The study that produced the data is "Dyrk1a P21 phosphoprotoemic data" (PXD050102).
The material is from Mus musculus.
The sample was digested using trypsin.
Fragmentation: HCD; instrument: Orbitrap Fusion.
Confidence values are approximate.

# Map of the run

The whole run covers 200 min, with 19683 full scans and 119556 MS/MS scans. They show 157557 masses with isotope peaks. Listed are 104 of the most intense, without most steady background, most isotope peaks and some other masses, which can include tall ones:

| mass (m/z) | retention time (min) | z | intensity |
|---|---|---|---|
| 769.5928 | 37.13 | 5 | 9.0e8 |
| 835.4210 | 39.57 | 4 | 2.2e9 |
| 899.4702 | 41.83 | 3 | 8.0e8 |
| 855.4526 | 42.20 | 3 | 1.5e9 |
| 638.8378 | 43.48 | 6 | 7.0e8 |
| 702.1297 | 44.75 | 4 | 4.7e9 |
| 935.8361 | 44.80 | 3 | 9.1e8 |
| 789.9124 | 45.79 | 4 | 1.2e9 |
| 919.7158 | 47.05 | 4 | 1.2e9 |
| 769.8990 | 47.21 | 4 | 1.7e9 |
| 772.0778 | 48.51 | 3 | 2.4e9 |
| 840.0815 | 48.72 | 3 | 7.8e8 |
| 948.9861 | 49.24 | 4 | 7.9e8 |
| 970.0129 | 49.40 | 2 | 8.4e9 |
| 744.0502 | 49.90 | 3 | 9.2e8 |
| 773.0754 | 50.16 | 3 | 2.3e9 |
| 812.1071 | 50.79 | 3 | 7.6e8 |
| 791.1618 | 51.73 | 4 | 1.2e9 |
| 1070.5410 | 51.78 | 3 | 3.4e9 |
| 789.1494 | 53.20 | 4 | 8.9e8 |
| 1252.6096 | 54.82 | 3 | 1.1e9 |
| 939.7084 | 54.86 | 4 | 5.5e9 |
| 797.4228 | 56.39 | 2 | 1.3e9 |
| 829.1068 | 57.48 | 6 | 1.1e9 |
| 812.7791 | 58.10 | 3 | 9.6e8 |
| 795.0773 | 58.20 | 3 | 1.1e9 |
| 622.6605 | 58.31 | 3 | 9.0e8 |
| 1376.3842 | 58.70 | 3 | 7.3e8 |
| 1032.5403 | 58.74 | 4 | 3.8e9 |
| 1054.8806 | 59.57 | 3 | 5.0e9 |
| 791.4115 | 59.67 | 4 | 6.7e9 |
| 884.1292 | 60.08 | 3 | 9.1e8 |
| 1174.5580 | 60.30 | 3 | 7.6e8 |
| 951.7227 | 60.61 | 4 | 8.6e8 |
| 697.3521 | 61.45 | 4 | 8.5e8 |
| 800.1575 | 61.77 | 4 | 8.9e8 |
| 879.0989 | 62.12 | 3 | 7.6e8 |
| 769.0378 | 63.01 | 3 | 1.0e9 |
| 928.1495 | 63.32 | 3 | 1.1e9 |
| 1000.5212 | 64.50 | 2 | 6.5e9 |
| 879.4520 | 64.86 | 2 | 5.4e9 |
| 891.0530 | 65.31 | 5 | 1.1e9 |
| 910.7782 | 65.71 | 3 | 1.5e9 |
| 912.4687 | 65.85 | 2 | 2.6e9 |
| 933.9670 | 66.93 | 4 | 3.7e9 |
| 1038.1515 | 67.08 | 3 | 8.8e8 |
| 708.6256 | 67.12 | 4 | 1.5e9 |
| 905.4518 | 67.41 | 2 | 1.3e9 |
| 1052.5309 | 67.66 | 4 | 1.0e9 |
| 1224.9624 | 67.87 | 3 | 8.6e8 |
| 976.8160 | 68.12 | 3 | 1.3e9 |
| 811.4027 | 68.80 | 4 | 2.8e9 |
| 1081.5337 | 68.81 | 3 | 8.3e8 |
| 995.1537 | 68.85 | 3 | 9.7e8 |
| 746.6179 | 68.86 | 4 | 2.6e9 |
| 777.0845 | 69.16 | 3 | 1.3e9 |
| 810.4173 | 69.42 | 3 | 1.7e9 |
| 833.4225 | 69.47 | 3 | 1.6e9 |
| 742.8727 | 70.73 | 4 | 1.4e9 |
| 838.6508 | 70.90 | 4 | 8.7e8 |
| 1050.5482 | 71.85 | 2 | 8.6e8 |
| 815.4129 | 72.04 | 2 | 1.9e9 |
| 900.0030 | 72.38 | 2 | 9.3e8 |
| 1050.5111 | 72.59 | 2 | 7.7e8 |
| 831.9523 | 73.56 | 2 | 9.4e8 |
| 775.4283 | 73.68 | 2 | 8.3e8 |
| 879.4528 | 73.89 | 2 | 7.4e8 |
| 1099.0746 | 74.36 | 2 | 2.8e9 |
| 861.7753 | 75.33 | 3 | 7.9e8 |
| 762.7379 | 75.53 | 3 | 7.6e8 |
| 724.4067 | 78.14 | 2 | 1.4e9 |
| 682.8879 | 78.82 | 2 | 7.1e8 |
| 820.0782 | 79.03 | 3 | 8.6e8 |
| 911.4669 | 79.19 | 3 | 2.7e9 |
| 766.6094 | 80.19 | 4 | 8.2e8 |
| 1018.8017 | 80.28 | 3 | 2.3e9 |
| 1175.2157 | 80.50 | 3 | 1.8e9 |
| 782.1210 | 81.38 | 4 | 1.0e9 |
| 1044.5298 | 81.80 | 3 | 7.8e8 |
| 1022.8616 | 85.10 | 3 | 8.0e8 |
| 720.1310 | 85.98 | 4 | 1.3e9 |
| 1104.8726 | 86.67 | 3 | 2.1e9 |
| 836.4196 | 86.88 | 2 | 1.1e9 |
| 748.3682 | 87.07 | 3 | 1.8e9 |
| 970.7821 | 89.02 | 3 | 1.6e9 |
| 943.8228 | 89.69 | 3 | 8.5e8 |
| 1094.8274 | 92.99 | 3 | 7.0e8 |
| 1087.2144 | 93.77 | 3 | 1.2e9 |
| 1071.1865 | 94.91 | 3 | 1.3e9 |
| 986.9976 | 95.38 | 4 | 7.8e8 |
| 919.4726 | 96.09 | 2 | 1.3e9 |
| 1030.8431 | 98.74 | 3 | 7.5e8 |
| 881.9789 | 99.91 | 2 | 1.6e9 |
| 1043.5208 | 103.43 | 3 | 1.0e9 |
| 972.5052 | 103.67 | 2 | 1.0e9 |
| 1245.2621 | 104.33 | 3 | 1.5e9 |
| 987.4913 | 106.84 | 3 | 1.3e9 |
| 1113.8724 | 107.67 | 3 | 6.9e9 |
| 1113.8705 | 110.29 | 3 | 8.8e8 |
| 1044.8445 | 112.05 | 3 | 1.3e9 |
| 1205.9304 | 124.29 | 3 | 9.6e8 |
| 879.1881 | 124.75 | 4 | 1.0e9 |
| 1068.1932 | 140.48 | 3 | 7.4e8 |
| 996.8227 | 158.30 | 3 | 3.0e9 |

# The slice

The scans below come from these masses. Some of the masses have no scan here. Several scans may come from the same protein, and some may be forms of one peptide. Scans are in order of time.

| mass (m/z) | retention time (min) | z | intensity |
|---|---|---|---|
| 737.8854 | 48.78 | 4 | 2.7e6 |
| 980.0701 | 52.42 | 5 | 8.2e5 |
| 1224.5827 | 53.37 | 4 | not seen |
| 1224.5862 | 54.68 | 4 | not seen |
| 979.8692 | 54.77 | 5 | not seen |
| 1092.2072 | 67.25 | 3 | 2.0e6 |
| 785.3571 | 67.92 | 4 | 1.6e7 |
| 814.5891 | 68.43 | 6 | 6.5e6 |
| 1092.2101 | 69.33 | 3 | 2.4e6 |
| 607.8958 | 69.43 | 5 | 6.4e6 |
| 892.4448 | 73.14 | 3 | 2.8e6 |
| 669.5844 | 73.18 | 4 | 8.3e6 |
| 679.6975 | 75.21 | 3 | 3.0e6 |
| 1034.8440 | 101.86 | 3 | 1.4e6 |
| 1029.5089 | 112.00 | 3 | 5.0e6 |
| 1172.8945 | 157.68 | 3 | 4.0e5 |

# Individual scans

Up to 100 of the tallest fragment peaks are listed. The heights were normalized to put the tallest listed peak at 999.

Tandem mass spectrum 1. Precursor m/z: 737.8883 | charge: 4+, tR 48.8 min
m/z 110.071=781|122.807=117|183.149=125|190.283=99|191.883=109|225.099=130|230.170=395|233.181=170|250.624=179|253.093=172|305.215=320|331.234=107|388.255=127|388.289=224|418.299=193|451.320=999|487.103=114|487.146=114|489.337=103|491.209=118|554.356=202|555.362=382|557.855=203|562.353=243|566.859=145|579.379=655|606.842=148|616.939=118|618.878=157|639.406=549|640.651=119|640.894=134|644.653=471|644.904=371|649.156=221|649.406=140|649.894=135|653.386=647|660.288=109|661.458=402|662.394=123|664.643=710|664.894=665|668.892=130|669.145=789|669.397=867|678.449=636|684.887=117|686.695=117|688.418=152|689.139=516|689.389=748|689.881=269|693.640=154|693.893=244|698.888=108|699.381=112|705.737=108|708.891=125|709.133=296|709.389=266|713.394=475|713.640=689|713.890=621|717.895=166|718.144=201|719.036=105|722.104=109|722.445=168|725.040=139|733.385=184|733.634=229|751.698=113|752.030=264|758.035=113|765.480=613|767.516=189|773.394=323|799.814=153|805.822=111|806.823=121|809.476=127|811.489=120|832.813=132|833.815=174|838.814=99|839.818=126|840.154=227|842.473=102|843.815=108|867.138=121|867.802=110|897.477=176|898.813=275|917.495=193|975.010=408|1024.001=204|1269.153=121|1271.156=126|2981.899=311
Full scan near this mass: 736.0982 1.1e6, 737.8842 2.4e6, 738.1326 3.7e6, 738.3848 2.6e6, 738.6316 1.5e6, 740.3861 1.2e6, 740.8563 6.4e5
Candidate peptides:
1) [TMTpro]-LAGEK[TMTpro]ES[Phospho]PSSAADDHSVQK[TMTpro], probability 95%
Interpreted peaks:
m/z 110.071: immonium H
m/z 305.215: whole tag
m/z 418.299: b1
m/z 451.320: y1
m/z 489.337: b2
m/z 554.356: b5++
m/z 562.353: y2-NH3
m/z 579.379: y2
m/z 618.878: b6++
m/z 653.386: b7-H3PO4++
m/z 678.449: y3
m/z 713.394: p-H3PO4++++
m/z 713.640: p-H3PO4++++ isotope
m/z 713.890: p-H3PO4++++ 2nd isotope
m/z 733.385: p-H2O++++
m/z 733.634: p-NH3++++
m/z 765.480: y4
m/z 773.394: y12++
m/z 917.495: b13-H3PO4++
m/z 975.010: b14-H3PO4++
m/z 1024.001: b14++

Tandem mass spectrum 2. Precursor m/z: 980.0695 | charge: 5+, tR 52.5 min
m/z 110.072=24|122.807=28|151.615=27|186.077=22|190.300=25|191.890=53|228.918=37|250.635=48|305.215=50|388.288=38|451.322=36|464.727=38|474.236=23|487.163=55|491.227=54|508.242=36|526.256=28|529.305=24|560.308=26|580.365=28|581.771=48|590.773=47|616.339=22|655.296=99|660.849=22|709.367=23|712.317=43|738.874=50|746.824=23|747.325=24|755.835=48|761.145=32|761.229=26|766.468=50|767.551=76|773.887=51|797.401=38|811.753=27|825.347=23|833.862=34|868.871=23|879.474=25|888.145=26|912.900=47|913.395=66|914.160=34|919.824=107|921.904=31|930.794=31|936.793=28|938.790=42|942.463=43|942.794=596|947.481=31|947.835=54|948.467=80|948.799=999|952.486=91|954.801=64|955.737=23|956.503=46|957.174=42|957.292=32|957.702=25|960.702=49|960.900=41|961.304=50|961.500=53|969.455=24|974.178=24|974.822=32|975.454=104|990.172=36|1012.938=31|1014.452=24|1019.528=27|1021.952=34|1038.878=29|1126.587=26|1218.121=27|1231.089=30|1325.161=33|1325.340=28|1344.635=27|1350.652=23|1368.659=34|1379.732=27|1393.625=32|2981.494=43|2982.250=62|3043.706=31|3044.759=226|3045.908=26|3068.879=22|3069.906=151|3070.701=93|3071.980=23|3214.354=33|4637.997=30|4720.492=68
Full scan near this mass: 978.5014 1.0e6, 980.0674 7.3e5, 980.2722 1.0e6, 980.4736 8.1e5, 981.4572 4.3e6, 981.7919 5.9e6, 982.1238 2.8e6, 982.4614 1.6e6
Candidate peptides:
1) [TMTpro]-SHSSSSSSEENSSSSAAQPLLAGEK[TMTpro]ES[Phospho]PSSAADDHSVQ[Deamidated]K[TMTpro], probability 90%
Interpreted peaks:
m/z 110.072: immonium H
m/z 305.215: whole tag
m/z 451.322: y1
m/z 526.256: b8++
m/z 529.305: b2
m/z 580.365: y2
m/z 581.771: b9-H2O++
m/z 590.773: b9++
m/z 616.339: b3
m/z 655.296: b10++
m/z 712.317: b11++
m/z 746.824: b12-H2O++
m/z 747.325: b12-NH3++
m/z 755.835: b12++
m/z 766.468: y4
m/z 773.887: y12++
m/z 833.862: b14-H2O++
m/z 912.900: b16-H2O++
m/z 913.395: b16-NH3++
m/z 921.904: b16++
m/z 952.486: y21+++
m/z 1012.938: b18-NH3++
m/z 1231.089: y17++

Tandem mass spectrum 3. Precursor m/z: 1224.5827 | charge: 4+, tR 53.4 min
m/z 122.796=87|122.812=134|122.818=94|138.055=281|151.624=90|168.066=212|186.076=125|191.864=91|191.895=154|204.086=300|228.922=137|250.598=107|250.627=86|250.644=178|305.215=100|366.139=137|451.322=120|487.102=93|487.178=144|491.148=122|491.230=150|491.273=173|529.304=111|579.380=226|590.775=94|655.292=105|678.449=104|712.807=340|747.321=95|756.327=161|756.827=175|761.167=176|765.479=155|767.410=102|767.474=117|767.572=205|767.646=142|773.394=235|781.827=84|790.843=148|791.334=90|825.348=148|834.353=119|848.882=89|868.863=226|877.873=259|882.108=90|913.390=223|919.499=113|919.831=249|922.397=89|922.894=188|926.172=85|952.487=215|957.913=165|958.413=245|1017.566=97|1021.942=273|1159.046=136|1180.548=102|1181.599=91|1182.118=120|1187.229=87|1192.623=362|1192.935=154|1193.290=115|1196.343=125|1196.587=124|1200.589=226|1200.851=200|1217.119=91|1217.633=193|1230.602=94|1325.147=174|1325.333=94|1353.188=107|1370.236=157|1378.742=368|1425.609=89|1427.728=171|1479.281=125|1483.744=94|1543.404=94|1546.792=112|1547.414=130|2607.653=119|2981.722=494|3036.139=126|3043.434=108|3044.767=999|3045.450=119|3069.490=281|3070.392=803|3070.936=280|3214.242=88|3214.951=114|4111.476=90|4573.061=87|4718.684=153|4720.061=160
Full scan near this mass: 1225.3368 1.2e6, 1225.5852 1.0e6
Against scan 2, the neutral mass is about 1.01 Da lighter. The peaks in common include that scan's b2, b9++, b10++ and y1. Shifted by that mass, divided by the ion's charge: that scan's y12++ to 773.394, y17++ to 1230.602.
Candidate peptides:
1) [TMTpro]-SHSSSSSSEENSSSSAAQPLLAGEK[TMTpro]ES[Phospho]PSSAADDHSVQK[TMTpro], probability 85%
2) other, probability 15%
Interpreted peaks:
m/z 305.215: whole tag
m/z 451.322: y1
m/z 529.304: b2
m/z 579.380: y2
m/z 590.775: b9++
m/z 655.292: b10++
m/z 678.449: y3
m/z 747.321: b12-NH3++
m/z 765.479: y4
m/z 773.394: y12++
m/z 790.843: b13-NH3++
m/z 834.353: b14-NH3++
m/z 877.873: b15-NH3++
m/z 882.108: y19+++
m/z 913.390: b16-NH3++
m/z 1017.566: y6
m/z 1180.548: b9
m/z 1181.599: y17-H3PO4++
m/z 1217.119: y18-H3PO4++
m/z 1230.602: y17++
m/z 1378.742: y21-H3PO4++
m/z 1427.728: y21++

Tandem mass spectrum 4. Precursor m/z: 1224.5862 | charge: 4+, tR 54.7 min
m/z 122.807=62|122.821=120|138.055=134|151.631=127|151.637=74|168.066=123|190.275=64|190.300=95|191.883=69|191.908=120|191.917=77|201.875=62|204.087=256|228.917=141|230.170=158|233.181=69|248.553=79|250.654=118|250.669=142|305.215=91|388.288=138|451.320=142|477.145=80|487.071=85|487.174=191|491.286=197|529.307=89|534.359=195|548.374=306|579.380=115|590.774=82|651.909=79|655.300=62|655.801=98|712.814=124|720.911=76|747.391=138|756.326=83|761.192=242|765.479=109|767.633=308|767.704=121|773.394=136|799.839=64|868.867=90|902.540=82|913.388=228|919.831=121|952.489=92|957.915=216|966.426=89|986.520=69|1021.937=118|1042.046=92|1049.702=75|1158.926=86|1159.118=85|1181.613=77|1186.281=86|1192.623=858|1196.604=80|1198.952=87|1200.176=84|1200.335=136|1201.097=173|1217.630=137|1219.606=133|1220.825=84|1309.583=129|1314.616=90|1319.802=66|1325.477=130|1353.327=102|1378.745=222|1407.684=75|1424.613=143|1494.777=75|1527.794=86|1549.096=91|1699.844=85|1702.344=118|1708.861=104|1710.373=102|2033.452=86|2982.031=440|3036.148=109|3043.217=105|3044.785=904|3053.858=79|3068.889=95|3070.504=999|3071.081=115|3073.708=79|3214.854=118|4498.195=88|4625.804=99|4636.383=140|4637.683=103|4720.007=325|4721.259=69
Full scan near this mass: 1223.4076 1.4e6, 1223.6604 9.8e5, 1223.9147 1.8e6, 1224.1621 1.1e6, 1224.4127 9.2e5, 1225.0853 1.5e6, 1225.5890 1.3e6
The same precursor as scan 3. Recurring here: scan 3's b2, b9++, b10++, y1, y2, y4 and y12++.
Candidate peptides:
1) [TMTpro]-SHSSSSSSEENSSSSAAQPLLAGEK[TMTpro]ES[Phospho]PSSAADDHSVQK[TMTpro], probability 85%
2) other, probability 15%
Interpreted peaks:
m/z 305.215: whole tag
m/z 451.320: y1
m/z 529.307: b2
m/z 579.380: y2
m/z 590.774: b9++
m/z 655.300: b10++
m/z 655.801: b10++ isotope
m/z 765.479: y4
m/z 773.394: y12++
m/z 902.540: y5
m/z 913.388: b16-NH3++
m/z 1181.613: y17-H3PO4++
m/z 1309.583: b10
m/z 1378.745: y21-H3PO4++

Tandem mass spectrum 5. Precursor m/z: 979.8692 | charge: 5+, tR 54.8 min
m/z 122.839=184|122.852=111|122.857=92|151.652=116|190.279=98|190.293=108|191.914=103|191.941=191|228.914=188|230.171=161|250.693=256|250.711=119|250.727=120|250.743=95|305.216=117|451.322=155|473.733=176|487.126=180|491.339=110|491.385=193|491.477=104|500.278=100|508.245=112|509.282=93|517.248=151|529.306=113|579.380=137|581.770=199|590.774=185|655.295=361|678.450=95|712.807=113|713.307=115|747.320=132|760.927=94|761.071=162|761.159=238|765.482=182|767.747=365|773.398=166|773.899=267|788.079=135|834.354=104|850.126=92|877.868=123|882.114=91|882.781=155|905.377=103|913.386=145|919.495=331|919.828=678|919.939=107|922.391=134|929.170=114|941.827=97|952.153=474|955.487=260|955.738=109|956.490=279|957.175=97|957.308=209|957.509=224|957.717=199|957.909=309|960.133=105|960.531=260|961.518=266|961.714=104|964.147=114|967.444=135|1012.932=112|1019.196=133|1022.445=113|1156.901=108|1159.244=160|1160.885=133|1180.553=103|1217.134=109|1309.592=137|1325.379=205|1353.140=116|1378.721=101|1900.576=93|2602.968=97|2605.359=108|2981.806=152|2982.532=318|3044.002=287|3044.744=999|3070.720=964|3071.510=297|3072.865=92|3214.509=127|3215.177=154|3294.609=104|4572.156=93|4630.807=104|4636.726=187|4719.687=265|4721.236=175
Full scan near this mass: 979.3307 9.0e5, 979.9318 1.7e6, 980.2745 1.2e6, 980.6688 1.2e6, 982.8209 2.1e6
The same neutral mass as scan 4, at another charge and at about the same time. Recurring here: that scan's b2, b9++, b10, b10++, y1, y2, y4 and y12++.
Candidate peptides:
1) [TMTpro]-SHSSSSSSEENSSSSAAQPLLAGEK[TMTpro]ES[Phospho]PSSAADDHSVQK[TMTpro], probability 75%
2) other, probability 25%
Interpreted peaks:
m/z 305.216: whole tag
m/z 451.322: y1
m/z 473.733: b7-H2O++
m/z 500.278: y6-H2O++
m/z 509.282: y6++
m/z 517.248: b8-H2O++
m/z 529.306: b2
m/z 579.380: y2
m/z 581.770: b9-H2O++
m/z 590.774: b9++
m/z 655.295: b10++
m/z 678.450: y3
m/z 747.320: b12-NH3++
m/z 765.482: y4
m/z 773.398: y12++
m/z 773.899: y12++ isotope
m/z 834.354: b14-NH3++
m/z 877.868: b15-NH3++
m/z 882.114: y19+++
m/z 913.386: b16-NH3++
m/z 952.153: y21+++
m/z 1012.932: b18-NH3++
m/z 1180.553: b9
m/z 1217.134: y18-H3PO4++
m/z 1309.592: b10
m/z 1378.721: y21-H3PO4++
m/z 2982.532: y22

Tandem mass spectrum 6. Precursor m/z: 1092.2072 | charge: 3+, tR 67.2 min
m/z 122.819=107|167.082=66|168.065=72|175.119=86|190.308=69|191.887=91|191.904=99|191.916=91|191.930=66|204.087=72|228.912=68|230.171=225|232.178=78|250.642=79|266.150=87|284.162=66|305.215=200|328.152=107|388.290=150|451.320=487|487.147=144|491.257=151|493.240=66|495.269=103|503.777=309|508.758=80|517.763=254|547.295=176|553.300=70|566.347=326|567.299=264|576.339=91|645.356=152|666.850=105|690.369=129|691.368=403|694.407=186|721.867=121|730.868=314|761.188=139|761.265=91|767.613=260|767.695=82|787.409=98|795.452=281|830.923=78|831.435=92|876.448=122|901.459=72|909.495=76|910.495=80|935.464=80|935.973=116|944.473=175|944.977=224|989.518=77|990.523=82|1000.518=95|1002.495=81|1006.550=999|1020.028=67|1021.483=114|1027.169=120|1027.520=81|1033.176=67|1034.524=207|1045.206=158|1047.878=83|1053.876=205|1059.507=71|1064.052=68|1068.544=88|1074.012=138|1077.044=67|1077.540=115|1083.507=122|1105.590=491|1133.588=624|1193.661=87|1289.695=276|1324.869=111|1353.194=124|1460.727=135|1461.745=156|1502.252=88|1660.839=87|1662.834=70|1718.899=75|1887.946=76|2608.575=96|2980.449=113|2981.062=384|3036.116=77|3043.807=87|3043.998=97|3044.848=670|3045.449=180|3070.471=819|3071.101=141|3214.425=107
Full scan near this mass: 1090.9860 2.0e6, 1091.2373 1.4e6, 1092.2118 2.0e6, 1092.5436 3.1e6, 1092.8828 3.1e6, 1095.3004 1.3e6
Candidate peptides:
1) [TMTpro]-RDDGQASVPTEISGTS[Phospho]PVSPNTQDK[TMTpro], probability 95%
2) [TMTpro]-RDDGQASVPTEISGT[Phospho]SPVSPNTQDK[TMTpro], probability 5%
Too few site-determining ions to place the modification firmly.
Interpreted peaks for the leading candidate:
m/z 266.150: internal SVP-H2O
m/z 284.162: internal SVP
m/z 305.215: whole tag
m/z 328.152: internal PTE
m/z 451.320: y1
m/z 495.269: y6-NH3++
m/z 503.777: y6++
m/z 508.758: b7-H2O++
m/z 517.763: b7++
m/z 547.295: y7++
m/z 566.347: y2
m/z 567.299: b8++
m/z 576.339: b2
m/z 645.356: y9++
m/z 691.368: b3
m/z 694.407: y3
m/z 721.867: b11-H2O++
m/z 730.868: b11++
m/z 787.409: b12++
m/z 795.452: y4
m/z 830.923: b13++
m/z 876.448: b5
m/z 901.459: b15-NH3++
m/z 909.495: y5
m/z 910.495: y5 isotope
m/z 944.473: b16-H3PO4++
m/z 944.977: b16-H3PO4++ isotope
m/z 989.518: y6-NH3
m/z 990.523: y6-NH3 isotope
m/z 1006.550: y6
m/z 1034.524: b7
m/z 1105.590: a8
m/z 1133.588: b8
m/z 1289.695: y9
m/z 1460.727: b11
m/z 1660.839: b13
m/z 1887.946: b16-H3PO4

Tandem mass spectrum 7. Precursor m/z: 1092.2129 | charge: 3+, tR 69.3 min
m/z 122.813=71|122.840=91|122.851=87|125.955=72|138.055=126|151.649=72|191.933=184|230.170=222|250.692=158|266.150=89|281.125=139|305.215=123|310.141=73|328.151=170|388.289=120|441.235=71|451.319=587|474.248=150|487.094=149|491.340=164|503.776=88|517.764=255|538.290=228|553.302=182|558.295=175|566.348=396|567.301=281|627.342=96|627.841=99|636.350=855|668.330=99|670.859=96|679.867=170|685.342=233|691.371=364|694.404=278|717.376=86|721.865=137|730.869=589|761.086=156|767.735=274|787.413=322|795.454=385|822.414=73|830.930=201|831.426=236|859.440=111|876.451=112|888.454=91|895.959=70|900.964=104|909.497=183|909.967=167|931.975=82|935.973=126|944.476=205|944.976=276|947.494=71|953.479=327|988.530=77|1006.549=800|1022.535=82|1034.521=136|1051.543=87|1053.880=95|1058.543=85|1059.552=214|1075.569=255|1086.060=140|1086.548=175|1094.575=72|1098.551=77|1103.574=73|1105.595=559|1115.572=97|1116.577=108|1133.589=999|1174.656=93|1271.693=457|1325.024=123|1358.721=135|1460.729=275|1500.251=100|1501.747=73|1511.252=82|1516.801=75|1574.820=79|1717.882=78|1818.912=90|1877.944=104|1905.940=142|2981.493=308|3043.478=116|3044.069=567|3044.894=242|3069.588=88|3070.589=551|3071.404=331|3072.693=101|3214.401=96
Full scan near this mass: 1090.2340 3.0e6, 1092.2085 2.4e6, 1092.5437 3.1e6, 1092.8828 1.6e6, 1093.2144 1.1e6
The same precursor as scan 6, but 2 min later. A modification may sit on another residue here, which would move the fragments between the two sites. The peaks in common include scan 6's b13++, y1, y2, y3, y4, y5, y6 and y6++.
Candidate peptides:
1) [TMTpro]-RDDGQASVPTEISGTSPVS[Phospho]PNTQDK[TMTpro], probability 99%
Interpreted peaks:
m/z 305.215: whole tag
m/z 310.141: internal PTE-H2O
m/z 328.151: internal PTE
m/z 441.235: internal PTEI
m/z 451.319: y1
m/z 474.248: b6++
m/z 503.776: y6++
m/z 517.764: b7++
m/z 538.290: y7-H3PO4++
m/z 558.295: b8-H2O++
m/z 566.348: y2
m/z 567.301: b8++
m/z 636.350: y9-H3PO4++
m/z 679.867: y10-H3PO4++
m/z 685.342: y9++
m/z 691.371: b3
m/z 694.404: y3
m/z 721.865: b11-H2O++
m/z 730.869: b11++
m/z 787.413: b12++
m/z 795.454: y4
m/z 822.414: b13-NH3++
m/z 830.930: b13++
m/z 831.426: b13++ isotope
m/z 859.440: b14++
m/z 876.451: b5
m/z 900.964: b15-H2O++
m/z 909.497: y5
m/z 909.967: b15++
m/z 944.476: b16-H2O++
m/z 944.976: b16-NH3++
m/z 947.494: b6
m/z 953.479: b16++
m/z 988.530: y6-H2O
m/z 1006.549: y6
m/z 1022.535: y17-H3PO4++
m/z 1034.521: b7
m/z 1051.543: b18++
m/z 1059.552: p-H3PO4+++
m/z 1075.569: y7-H3PO4
m/z 1086.060: b19-H3PO4++
m/z 1105.595: a8
m/z 1115.572: b8-H2O
m/z 1116.577: b8-H2O isotope
m/z 1133.589: b8
m/z 1271.693: y9-H3PO4
m/z 1358.721: y10-H3PO4
m/z 1460.729: b11
m/z 1516.801: y12-H3PO4
m/z 1717.882: b14
m/z 1818.912: b15
m/z 1905.940: b16

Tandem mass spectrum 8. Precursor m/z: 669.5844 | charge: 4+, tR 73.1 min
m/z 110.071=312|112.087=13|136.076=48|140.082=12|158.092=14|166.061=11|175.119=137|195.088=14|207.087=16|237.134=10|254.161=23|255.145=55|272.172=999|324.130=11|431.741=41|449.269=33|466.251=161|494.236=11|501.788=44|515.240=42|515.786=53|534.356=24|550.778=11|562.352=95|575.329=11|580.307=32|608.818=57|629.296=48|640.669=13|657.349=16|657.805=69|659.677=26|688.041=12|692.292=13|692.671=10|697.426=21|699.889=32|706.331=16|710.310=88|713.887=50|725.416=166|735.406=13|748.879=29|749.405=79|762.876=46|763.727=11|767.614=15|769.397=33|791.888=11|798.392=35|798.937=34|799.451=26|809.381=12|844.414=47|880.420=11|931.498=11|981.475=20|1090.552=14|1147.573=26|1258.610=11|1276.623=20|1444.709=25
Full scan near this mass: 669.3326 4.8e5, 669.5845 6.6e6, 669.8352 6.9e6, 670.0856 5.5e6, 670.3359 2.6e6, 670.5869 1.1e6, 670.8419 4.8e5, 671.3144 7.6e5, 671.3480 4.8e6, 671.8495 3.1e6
Candidate peptides:
1) [TMTpro]-GSIYHS[Phospho]VEGPLAVHGEGITDPR, probability 99%
Interpreted peaks:
m/z 110.071: immonium H
m/z 112.087: immonium R-NH3
m/z 136.076: immonium Y
m/z 158.092: y1-NH3
m/z 175.119: y1
m/z 195.088: internal HG
m/z 237.134: internal VH
m/z 254.161: y2-H2O
m/z 255.145: y2-NH3
m/z 272.172: y2
m/z 324.130: internal HGE
m/z 431.741: b5++
m/z 449.269: b2
m/z 466.251: b6-H3PO4++
m/z 515.240: b6++
m/z 515.786: b7-H3PO4++
m/z 534.356: a3
m/z 562.352: b3
m/z 575.329: internal PLAVHG
m/z 580.307: b8-H3PO4++
m/z 608.818: b9-H3PO4++
m/z 629.296: b8++
m/z 657.349: b10-H3PO4++
m/z 657.805: b9++
m/z 706.331: b10++
m/z 713.887: b11-H3PO4++
m/z 725.416: b4
m/z 749.405: b12-H3PO4++
m/z 762.876: b11++
m/z 798.392: b12++
m/z 798.937: b13-H3PO4++
m/z 844.414: y8
m/z 931.498: b6-H3PO4
m/z 981.475: y9

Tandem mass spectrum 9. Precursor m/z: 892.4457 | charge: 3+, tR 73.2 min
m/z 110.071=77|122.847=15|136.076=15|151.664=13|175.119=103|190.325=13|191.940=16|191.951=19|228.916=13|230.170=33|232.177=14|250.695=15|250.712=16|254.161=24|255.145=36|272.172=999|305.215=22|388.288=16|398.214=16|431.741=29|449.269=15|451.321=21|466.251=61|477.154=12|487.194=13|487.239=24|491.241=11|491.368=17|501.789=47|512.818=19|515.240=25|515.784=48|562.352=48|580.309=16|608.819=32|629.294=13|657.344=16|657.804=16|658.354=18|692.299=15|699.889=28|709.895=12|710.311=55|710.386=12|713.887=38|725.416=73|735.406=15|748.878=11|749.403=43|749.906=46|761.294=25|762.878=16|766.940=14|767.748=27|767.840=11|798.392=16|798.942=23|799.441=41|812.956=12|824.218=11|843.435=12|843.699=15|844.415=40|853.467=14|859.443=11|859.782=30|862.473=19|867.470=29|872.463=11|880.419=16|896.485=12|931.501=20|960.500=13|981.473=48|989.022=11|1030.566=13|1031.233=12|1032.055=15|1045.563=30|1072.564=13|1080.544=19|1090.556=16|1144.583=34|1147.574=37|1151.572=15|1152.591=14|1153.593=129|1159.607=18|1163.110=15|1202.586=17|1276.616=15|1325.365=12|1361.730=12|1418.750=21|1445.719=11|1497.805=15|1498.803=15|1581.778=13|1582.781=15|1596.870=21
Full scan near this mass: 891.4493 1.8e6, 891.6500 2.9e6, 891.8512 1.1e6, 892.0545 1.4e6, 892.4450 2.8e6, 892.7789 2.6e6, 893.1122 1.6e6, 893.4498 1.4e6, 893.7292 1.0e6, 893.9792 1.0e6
The same neutral mass as scan 8, at another charge and at about the same time. Recurring here: that scan's b8++, b9++, b11++, b12++, y1, y2, y8 and y9.
Candidate peptides:
1) [TMTpro]-GSIYHS[Phospho]VEGPLAVHGEGITDPR, probability 99%
Interpreted peaks:
m/z 110.071: immonium H
m/z 136.076: immonium Y
m/z 175.119: y1
m/z 254.161: y2-H2O
m/z 255.145: y2-NH3
m/z 272.172: y2
m/z 305.215: whole tag
m/z 431.741: b5++
m/z 449.269: b2
m/z 466.251: b6-H3PO4++
m/z 491.241: y9++
m/z 515.240: b6++
m/z 515.784: b7-H3PO4++
m/z 562.352: b3
m/z 580.309: b8-H3PO4++
m/z 608.819: b9-H3PO4++
m/z 629.294: b8++
m/z 657.344: b10-H3PO4++
m/z 657.804: b9++
m/z 658.354: y6
m/z 713.887: b11-H3PO4++
m/z 725.416: b4
m/z 749.403: b12-H3PO4++
m/z 749.906: b12-H3PO4++ isotope
m/z 762.878: b11++
m/z 798.392: b12++
m/z 798.942: b13-H3PO4++
m/z 799.441: b13-H3PO4++ isotope
m/z 844.415: y8
m/z 859.782: p-H3PO4+++
m/z 862.473: b5
m/z 867.470: b14-H3PO4++
m/z 931.501: b6-H3PO4
m/z 960.500: b16-H3PO4++
m/z 981.473: y9
m/z 989.022: b17-H3PO4++
m/z 1030.566: b7-H3PO4
m/z 1045.563: b18-H3PO4++
m/z 1080.544: y10
m/z 1151.572: y11
m/z 1153.593: b20-H3PO4++
m/z 1159.607: b8-H3PO4
m/z 1202.586: b20++
m/z 1361.730: y13
m/z 1418.750: y14
m/z 1497.805: b12-H3PO4
m/z 1498.803: b12-H3PO4 isotope
m/z 1596.870: b13-H3PO4

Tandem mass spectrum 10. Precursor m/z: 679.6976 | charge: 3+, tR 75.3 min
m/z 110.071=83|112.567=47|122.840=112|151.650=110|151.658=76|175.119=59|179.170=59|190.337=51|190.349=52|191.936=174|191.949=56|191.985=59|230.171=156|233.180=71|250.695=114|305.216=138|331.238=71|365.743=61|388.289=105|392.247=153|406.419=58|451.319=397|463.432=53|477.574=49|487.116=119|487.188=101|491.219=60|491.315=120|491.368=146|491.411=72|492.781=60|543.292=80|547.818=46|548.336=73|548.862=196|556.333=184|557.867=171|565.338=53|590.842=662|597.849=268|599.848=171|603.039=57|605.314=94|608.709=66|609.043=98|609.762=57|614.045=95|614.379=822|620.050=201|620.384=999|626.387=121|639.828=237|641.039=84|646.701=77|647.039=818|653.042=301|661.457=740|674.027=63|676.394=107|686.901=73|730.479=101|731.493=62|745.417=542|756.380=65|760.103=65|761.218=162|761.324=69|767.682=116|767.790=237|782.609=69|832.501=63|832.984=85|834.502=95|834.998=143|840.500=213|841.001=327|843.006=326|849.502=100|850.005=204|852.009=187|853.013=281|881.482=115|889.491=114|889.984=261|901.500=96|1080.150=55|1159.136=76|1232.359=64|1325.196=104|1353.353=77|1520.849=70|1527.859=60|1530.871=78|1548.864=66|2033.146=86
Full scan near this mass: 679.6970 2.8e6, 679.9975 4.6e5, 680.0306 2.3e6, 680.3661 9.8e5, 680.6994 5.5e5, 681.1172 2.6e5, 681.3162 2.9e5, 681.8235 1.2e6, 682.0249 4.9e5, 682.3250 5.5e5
Candidate peptides:
1) [TMTpro]-SVGQS[Phospho]PLRS[Phospho]PLK[TMTpro], probability 99%
Interpreted peaks:
m/z 305.216: whole tag
m/z 365.743: y4-H3PO4++
m/z 392.247: b1
m/z 451.319: y1
m/z 491.315: b2
m/z 492.781: y5++
m/z 548.336: b3
m/z 548.862: y7-H3PO4++
m/z 556.333: b8-H3PO4++
m/z 597.849: y7++
m/z 605.314: b8++
m/z 639.828: b9-H3PO4++
m/z 647.039: p-H3PO4+++
m/z 661.457: y3
m/z 674.027: p-NH3+++
m/z 676.394: b4
m/z 730.479: y4-H3PO4
m/z 745.417: b5-H3PO4

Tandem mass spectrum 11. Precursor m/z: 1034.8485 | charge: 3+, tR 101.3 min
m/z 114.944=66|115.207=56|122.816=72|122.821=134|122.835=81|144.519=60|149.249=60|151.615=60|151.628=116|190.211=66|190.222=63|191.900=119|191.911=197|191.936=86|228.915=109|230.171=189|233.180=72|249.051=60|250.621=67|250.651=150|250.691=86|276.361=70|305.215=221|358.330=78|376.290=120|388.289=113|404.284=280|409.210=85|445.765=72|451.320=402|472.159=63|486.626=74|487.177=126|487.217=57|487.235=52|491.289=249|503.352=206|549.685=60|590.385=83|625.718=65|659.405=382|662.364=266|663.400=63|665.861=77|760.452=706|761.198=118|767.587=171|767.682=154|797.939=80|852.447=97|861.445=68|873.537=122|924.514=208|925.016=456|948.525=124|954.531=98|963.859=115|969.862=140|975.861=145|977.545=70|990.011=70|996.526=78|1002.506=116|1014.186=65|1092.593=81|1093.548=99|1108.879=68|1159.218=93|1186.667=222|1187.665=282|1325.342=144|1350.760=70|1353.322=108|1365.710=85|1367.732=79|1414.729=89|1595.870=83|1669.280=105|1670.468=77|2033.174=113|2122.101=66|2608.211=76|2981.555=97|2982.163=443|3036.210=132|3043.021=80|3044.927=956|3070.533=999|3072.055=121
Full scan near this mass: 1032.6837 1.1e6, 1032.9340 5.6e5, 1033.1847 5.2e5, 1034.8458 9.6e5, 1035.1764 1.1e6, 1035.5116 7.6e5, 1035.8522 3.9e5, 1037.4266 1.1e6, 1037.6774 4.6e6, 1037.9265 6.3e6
Candidate peptides:
1) [TMTpro]-VVSS[Phospho]PSM[Oxidation]S[Phospho]PRPPVDPSELPPDK[TMTpro], probability 80%
2) [TMTpro]-VVSS[Phospho]PS[Phospho]M[Oxidation]SPRPPVDPSELPPDK[TMTpro], probability 10%
3) [TMTpro]-VVSSPS[Phospho]M[Oxidation]S[Phospho]PRPPVDPSELPPDK[TMTpro], probability 5%
Too few site-determining ions to place the modification firmly.
Interpreted peaks for the leading candidate:
m/z 305.215: whole tag
m/z 376.290: a1
m/z 404.284: b1
m/z 409.210: internal PPVD
m/z 451.320: y1
m/z 503.352: b2
m/z 590.385: b3
m/z 659.405: b4-H3PO4
m/z 662.364: internal PRPPVD
m/z 663.400: y3
m/z 760.452: y4
m/z 797.939: y12++
m/z 873.537: y5
m/z 924.514: y14++
m/z 925.016: y14++ isotope
m/z 1186.667: y8
m/z 1187.665: y8 isotope

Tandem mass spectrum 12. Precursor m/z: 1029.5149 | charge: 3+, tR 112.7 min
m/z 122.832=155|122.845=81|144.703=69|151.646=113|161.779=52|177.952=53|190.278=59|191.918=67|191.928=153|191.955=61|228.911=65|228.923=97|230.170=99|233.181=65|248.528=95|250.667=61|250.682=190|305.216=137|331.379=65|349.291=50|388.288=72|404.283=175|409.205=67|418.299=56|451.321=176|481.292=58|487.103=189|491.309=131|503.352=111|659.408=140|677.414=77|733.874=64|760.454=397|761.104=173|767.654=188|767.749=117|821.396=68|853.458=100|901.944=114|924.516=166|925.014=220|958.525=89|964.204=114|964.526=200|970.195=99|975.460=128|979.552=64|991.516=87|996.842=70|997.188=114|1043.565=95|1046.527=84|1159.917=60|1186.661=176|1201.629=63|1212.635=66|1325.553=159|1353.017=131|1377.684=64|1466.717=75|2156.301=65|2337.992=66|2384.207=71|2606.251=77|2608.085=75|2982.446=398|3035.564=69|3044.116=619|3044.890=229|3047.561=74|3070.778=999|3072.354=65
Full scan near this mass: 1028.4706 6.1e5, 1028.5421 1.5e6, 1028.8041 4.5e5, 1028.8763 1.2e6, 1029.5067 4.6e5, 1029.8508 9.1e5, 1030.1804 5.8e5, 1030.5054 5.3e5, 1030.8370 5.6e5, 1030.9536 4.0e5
Candidate peptides:
1) [TMTpro]-VVSSPS[Phospho]MS[Phospho]PRPPVDPSELPPDK[TMTpro], probability 60%
2) [TMTpro]-VVSS[Phospho]PSMS[Phospho]PRPPVDPSELPPDK[TMTpro], probability 20%
3) other, probability 20%
Too few site-determining ions to place the modification firmly.
Interpreted peaks for the leading candidate:
m/z 305.216: whole tag
m/z 404.283: b1
m/z 451.321: y1
m/z 503.352: b2
m/z 659.408: b4-H2O
m/z 677.414: b4
m/z 760.454: y4
m/z 901.944: b14-H3PO4++
m/z 924.516: y14++
m/z 925.014: y14++ isotope
m/z 996.842: p-H3PO4+++
m/z 1186.661: y8

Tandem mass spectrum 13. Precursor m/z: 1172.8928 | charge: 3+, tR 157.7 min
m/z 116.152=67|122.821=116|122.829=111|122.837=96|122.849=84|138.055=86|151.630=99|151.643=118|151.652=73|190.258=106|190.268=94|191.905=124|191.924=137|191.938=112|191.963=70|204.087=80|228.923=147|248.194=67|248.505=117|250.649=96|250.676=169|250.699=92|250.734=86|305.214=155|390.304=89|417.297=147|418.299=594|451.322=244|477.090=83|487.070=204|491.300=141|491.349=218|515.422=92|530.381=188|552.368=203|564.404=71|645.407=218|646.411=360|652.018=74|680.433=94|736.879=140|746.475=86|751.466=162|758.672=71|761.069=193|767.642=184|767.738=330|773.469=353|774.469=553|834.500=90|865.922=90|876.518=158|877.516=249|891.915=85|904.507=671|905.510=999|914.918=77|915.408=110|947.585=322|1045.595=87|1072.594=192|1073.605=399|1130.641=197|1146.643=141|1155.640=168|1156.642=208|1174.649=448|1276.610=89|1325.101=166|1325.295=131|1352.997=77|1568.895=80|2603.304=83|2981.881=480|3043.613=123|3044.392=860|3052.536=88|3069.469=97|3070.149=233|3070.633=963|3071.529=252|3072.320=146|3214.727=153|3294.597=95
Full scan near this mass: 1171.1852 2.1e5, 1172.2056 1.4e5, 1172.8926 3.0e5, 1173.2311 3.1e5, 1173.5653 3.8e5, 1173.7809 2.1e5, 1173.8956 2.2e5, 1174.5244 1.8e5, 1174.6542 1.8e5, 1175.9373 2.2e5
Candidate peptides:
1) [TMTpro]-IVDTTDDET[Phospho]LT[Phospho]EEWTLDQPVAQTK[TMTpro], probability 35%
2) [TMTpro]-IVDTTDDET[Phospho]LTEEWT[Phospho]LDQPVAQTK[TMTpro], probability 15%
3) [TMTpro]-IVDT[Phospho]T[Phospho]DDETLTEEWTLDQPVAQTK[TMTpro], probability 5%
4) [TMTpro]-IVDT[Phospho]TDDETLT[Phospho]EEWTLDQPVAQTK[TMTpro], probability 5%
5) other, probability 40%
Too few site-determining ions to place the modification firmly.
Interpreted peaks for the leading candidate:
m/z 305.214: whole tag
m/z 390.304: a1
m/z 418.299: b1
m/z 451.322: y1
m/z 552.368: y2
m/z 680.433: y3
m/z 751.466: y4
m/z 834.500: b5
m/z 947.585: y6
m/z 1276.610: b9-H3PO4

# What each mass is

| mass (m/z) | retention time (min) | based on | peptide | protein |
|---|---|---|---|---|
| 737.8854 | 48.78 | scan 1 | [TMTpro]-LAGEK[TMTpro]ES[Phospho]PSSAADDHSVQK[TMTpro] | Bltp1 |
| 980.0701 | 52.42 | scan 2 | [TMTpro]-SHSSSSSSEENSSSSAAQPLLAGEK[TMTpro]ES[Phospho]PSSAADDHSVQ[Deamidated]K[TMTpro] | Bltp1 |
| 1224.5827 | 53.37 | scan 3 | [TMTpro]-SHSSSSSSEENSSSSAAQPLLAGEK[TMTpro]ES[Phospho]PSSAADDHSVQK[TMTpro] | Bltp1 |
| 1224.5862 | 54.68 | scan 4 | [TMTpro]-SHSSSSSSEENSSSSAAQPLLAGEK[TMTpro]ES[Phospho]PSSAADDHSVQK[TMTpro] | Bltp1 |
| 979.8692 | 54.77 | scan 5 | [TMTpro]-SHSSSSSSEENSSSSAAQPLLAGEK[TMTpro]ES[Phospho]PSSAADDHSVQK[TMTpro] (uncertain) | Bltp1, if the peptide is right |
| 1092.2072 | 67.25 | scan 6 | [TMTpro]-RDDGQASVPTEISGTS[Phospho]PVSPNTQDK[TMTpro] (site uncertain) | Bltp1 |
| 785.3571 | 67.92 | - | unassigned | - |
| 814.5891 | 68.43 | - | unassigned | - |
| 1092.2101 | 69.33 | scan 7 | [TMTpro]-RDDGQASVPTEISGTSPVS[Phospho]PNTQDK[TMTpro] | Bltp1 |
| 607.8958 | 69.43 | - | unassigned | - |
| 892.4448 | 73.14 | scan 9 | [TMTpro]-GSIYHS[Phospho]VEGPLAVHGEGITDPR | Bltp1 |
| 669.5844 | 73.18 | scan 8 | [TMTpro]-GSIYHS[Phospho]VEGPLAVHGEGITDPR | Bltp1 |
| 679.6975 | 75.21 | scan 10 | [TMTpro]-SVGQS[Phospho]PLRS[Phospho]PLK[TMTpro] | Bltp1 |
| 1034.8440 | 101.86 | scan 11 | [TMTpro]-VVSS[Phospho]PSM[Oxidation]S[Phospho]PRPPVDPSELPPDK[TMTpro] (site uncertain) | Bltp1 |
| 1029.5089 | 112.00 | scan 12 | [TMTpro]-VVSSPS[Phospho]MS[Phospho]PRPPVDPSELPPDK[TMTpro] (uncertain) | Bltp1, if the peptide is right |
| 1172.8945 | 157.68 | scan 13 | [TMTpro]-IVDTTDDET[Phospho]LT[Phospho]EEWTLDQPVAQTK[TMTpro] (only a guess) | Bltp1, if the peptide is right |

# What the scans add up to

- Scans 1, 2, 3, 4, 6, 7, 8, 9, 10 and 11: 6 peptides of Bridge-like lipid transfer protein family member 1 (Bltp1, A2AAE1). These scans cover residues 701-722, 1226-1264, 1272-1308 and 1431-1452 of its 5005 residues. Scans 5, 12 and 13 may belong here too.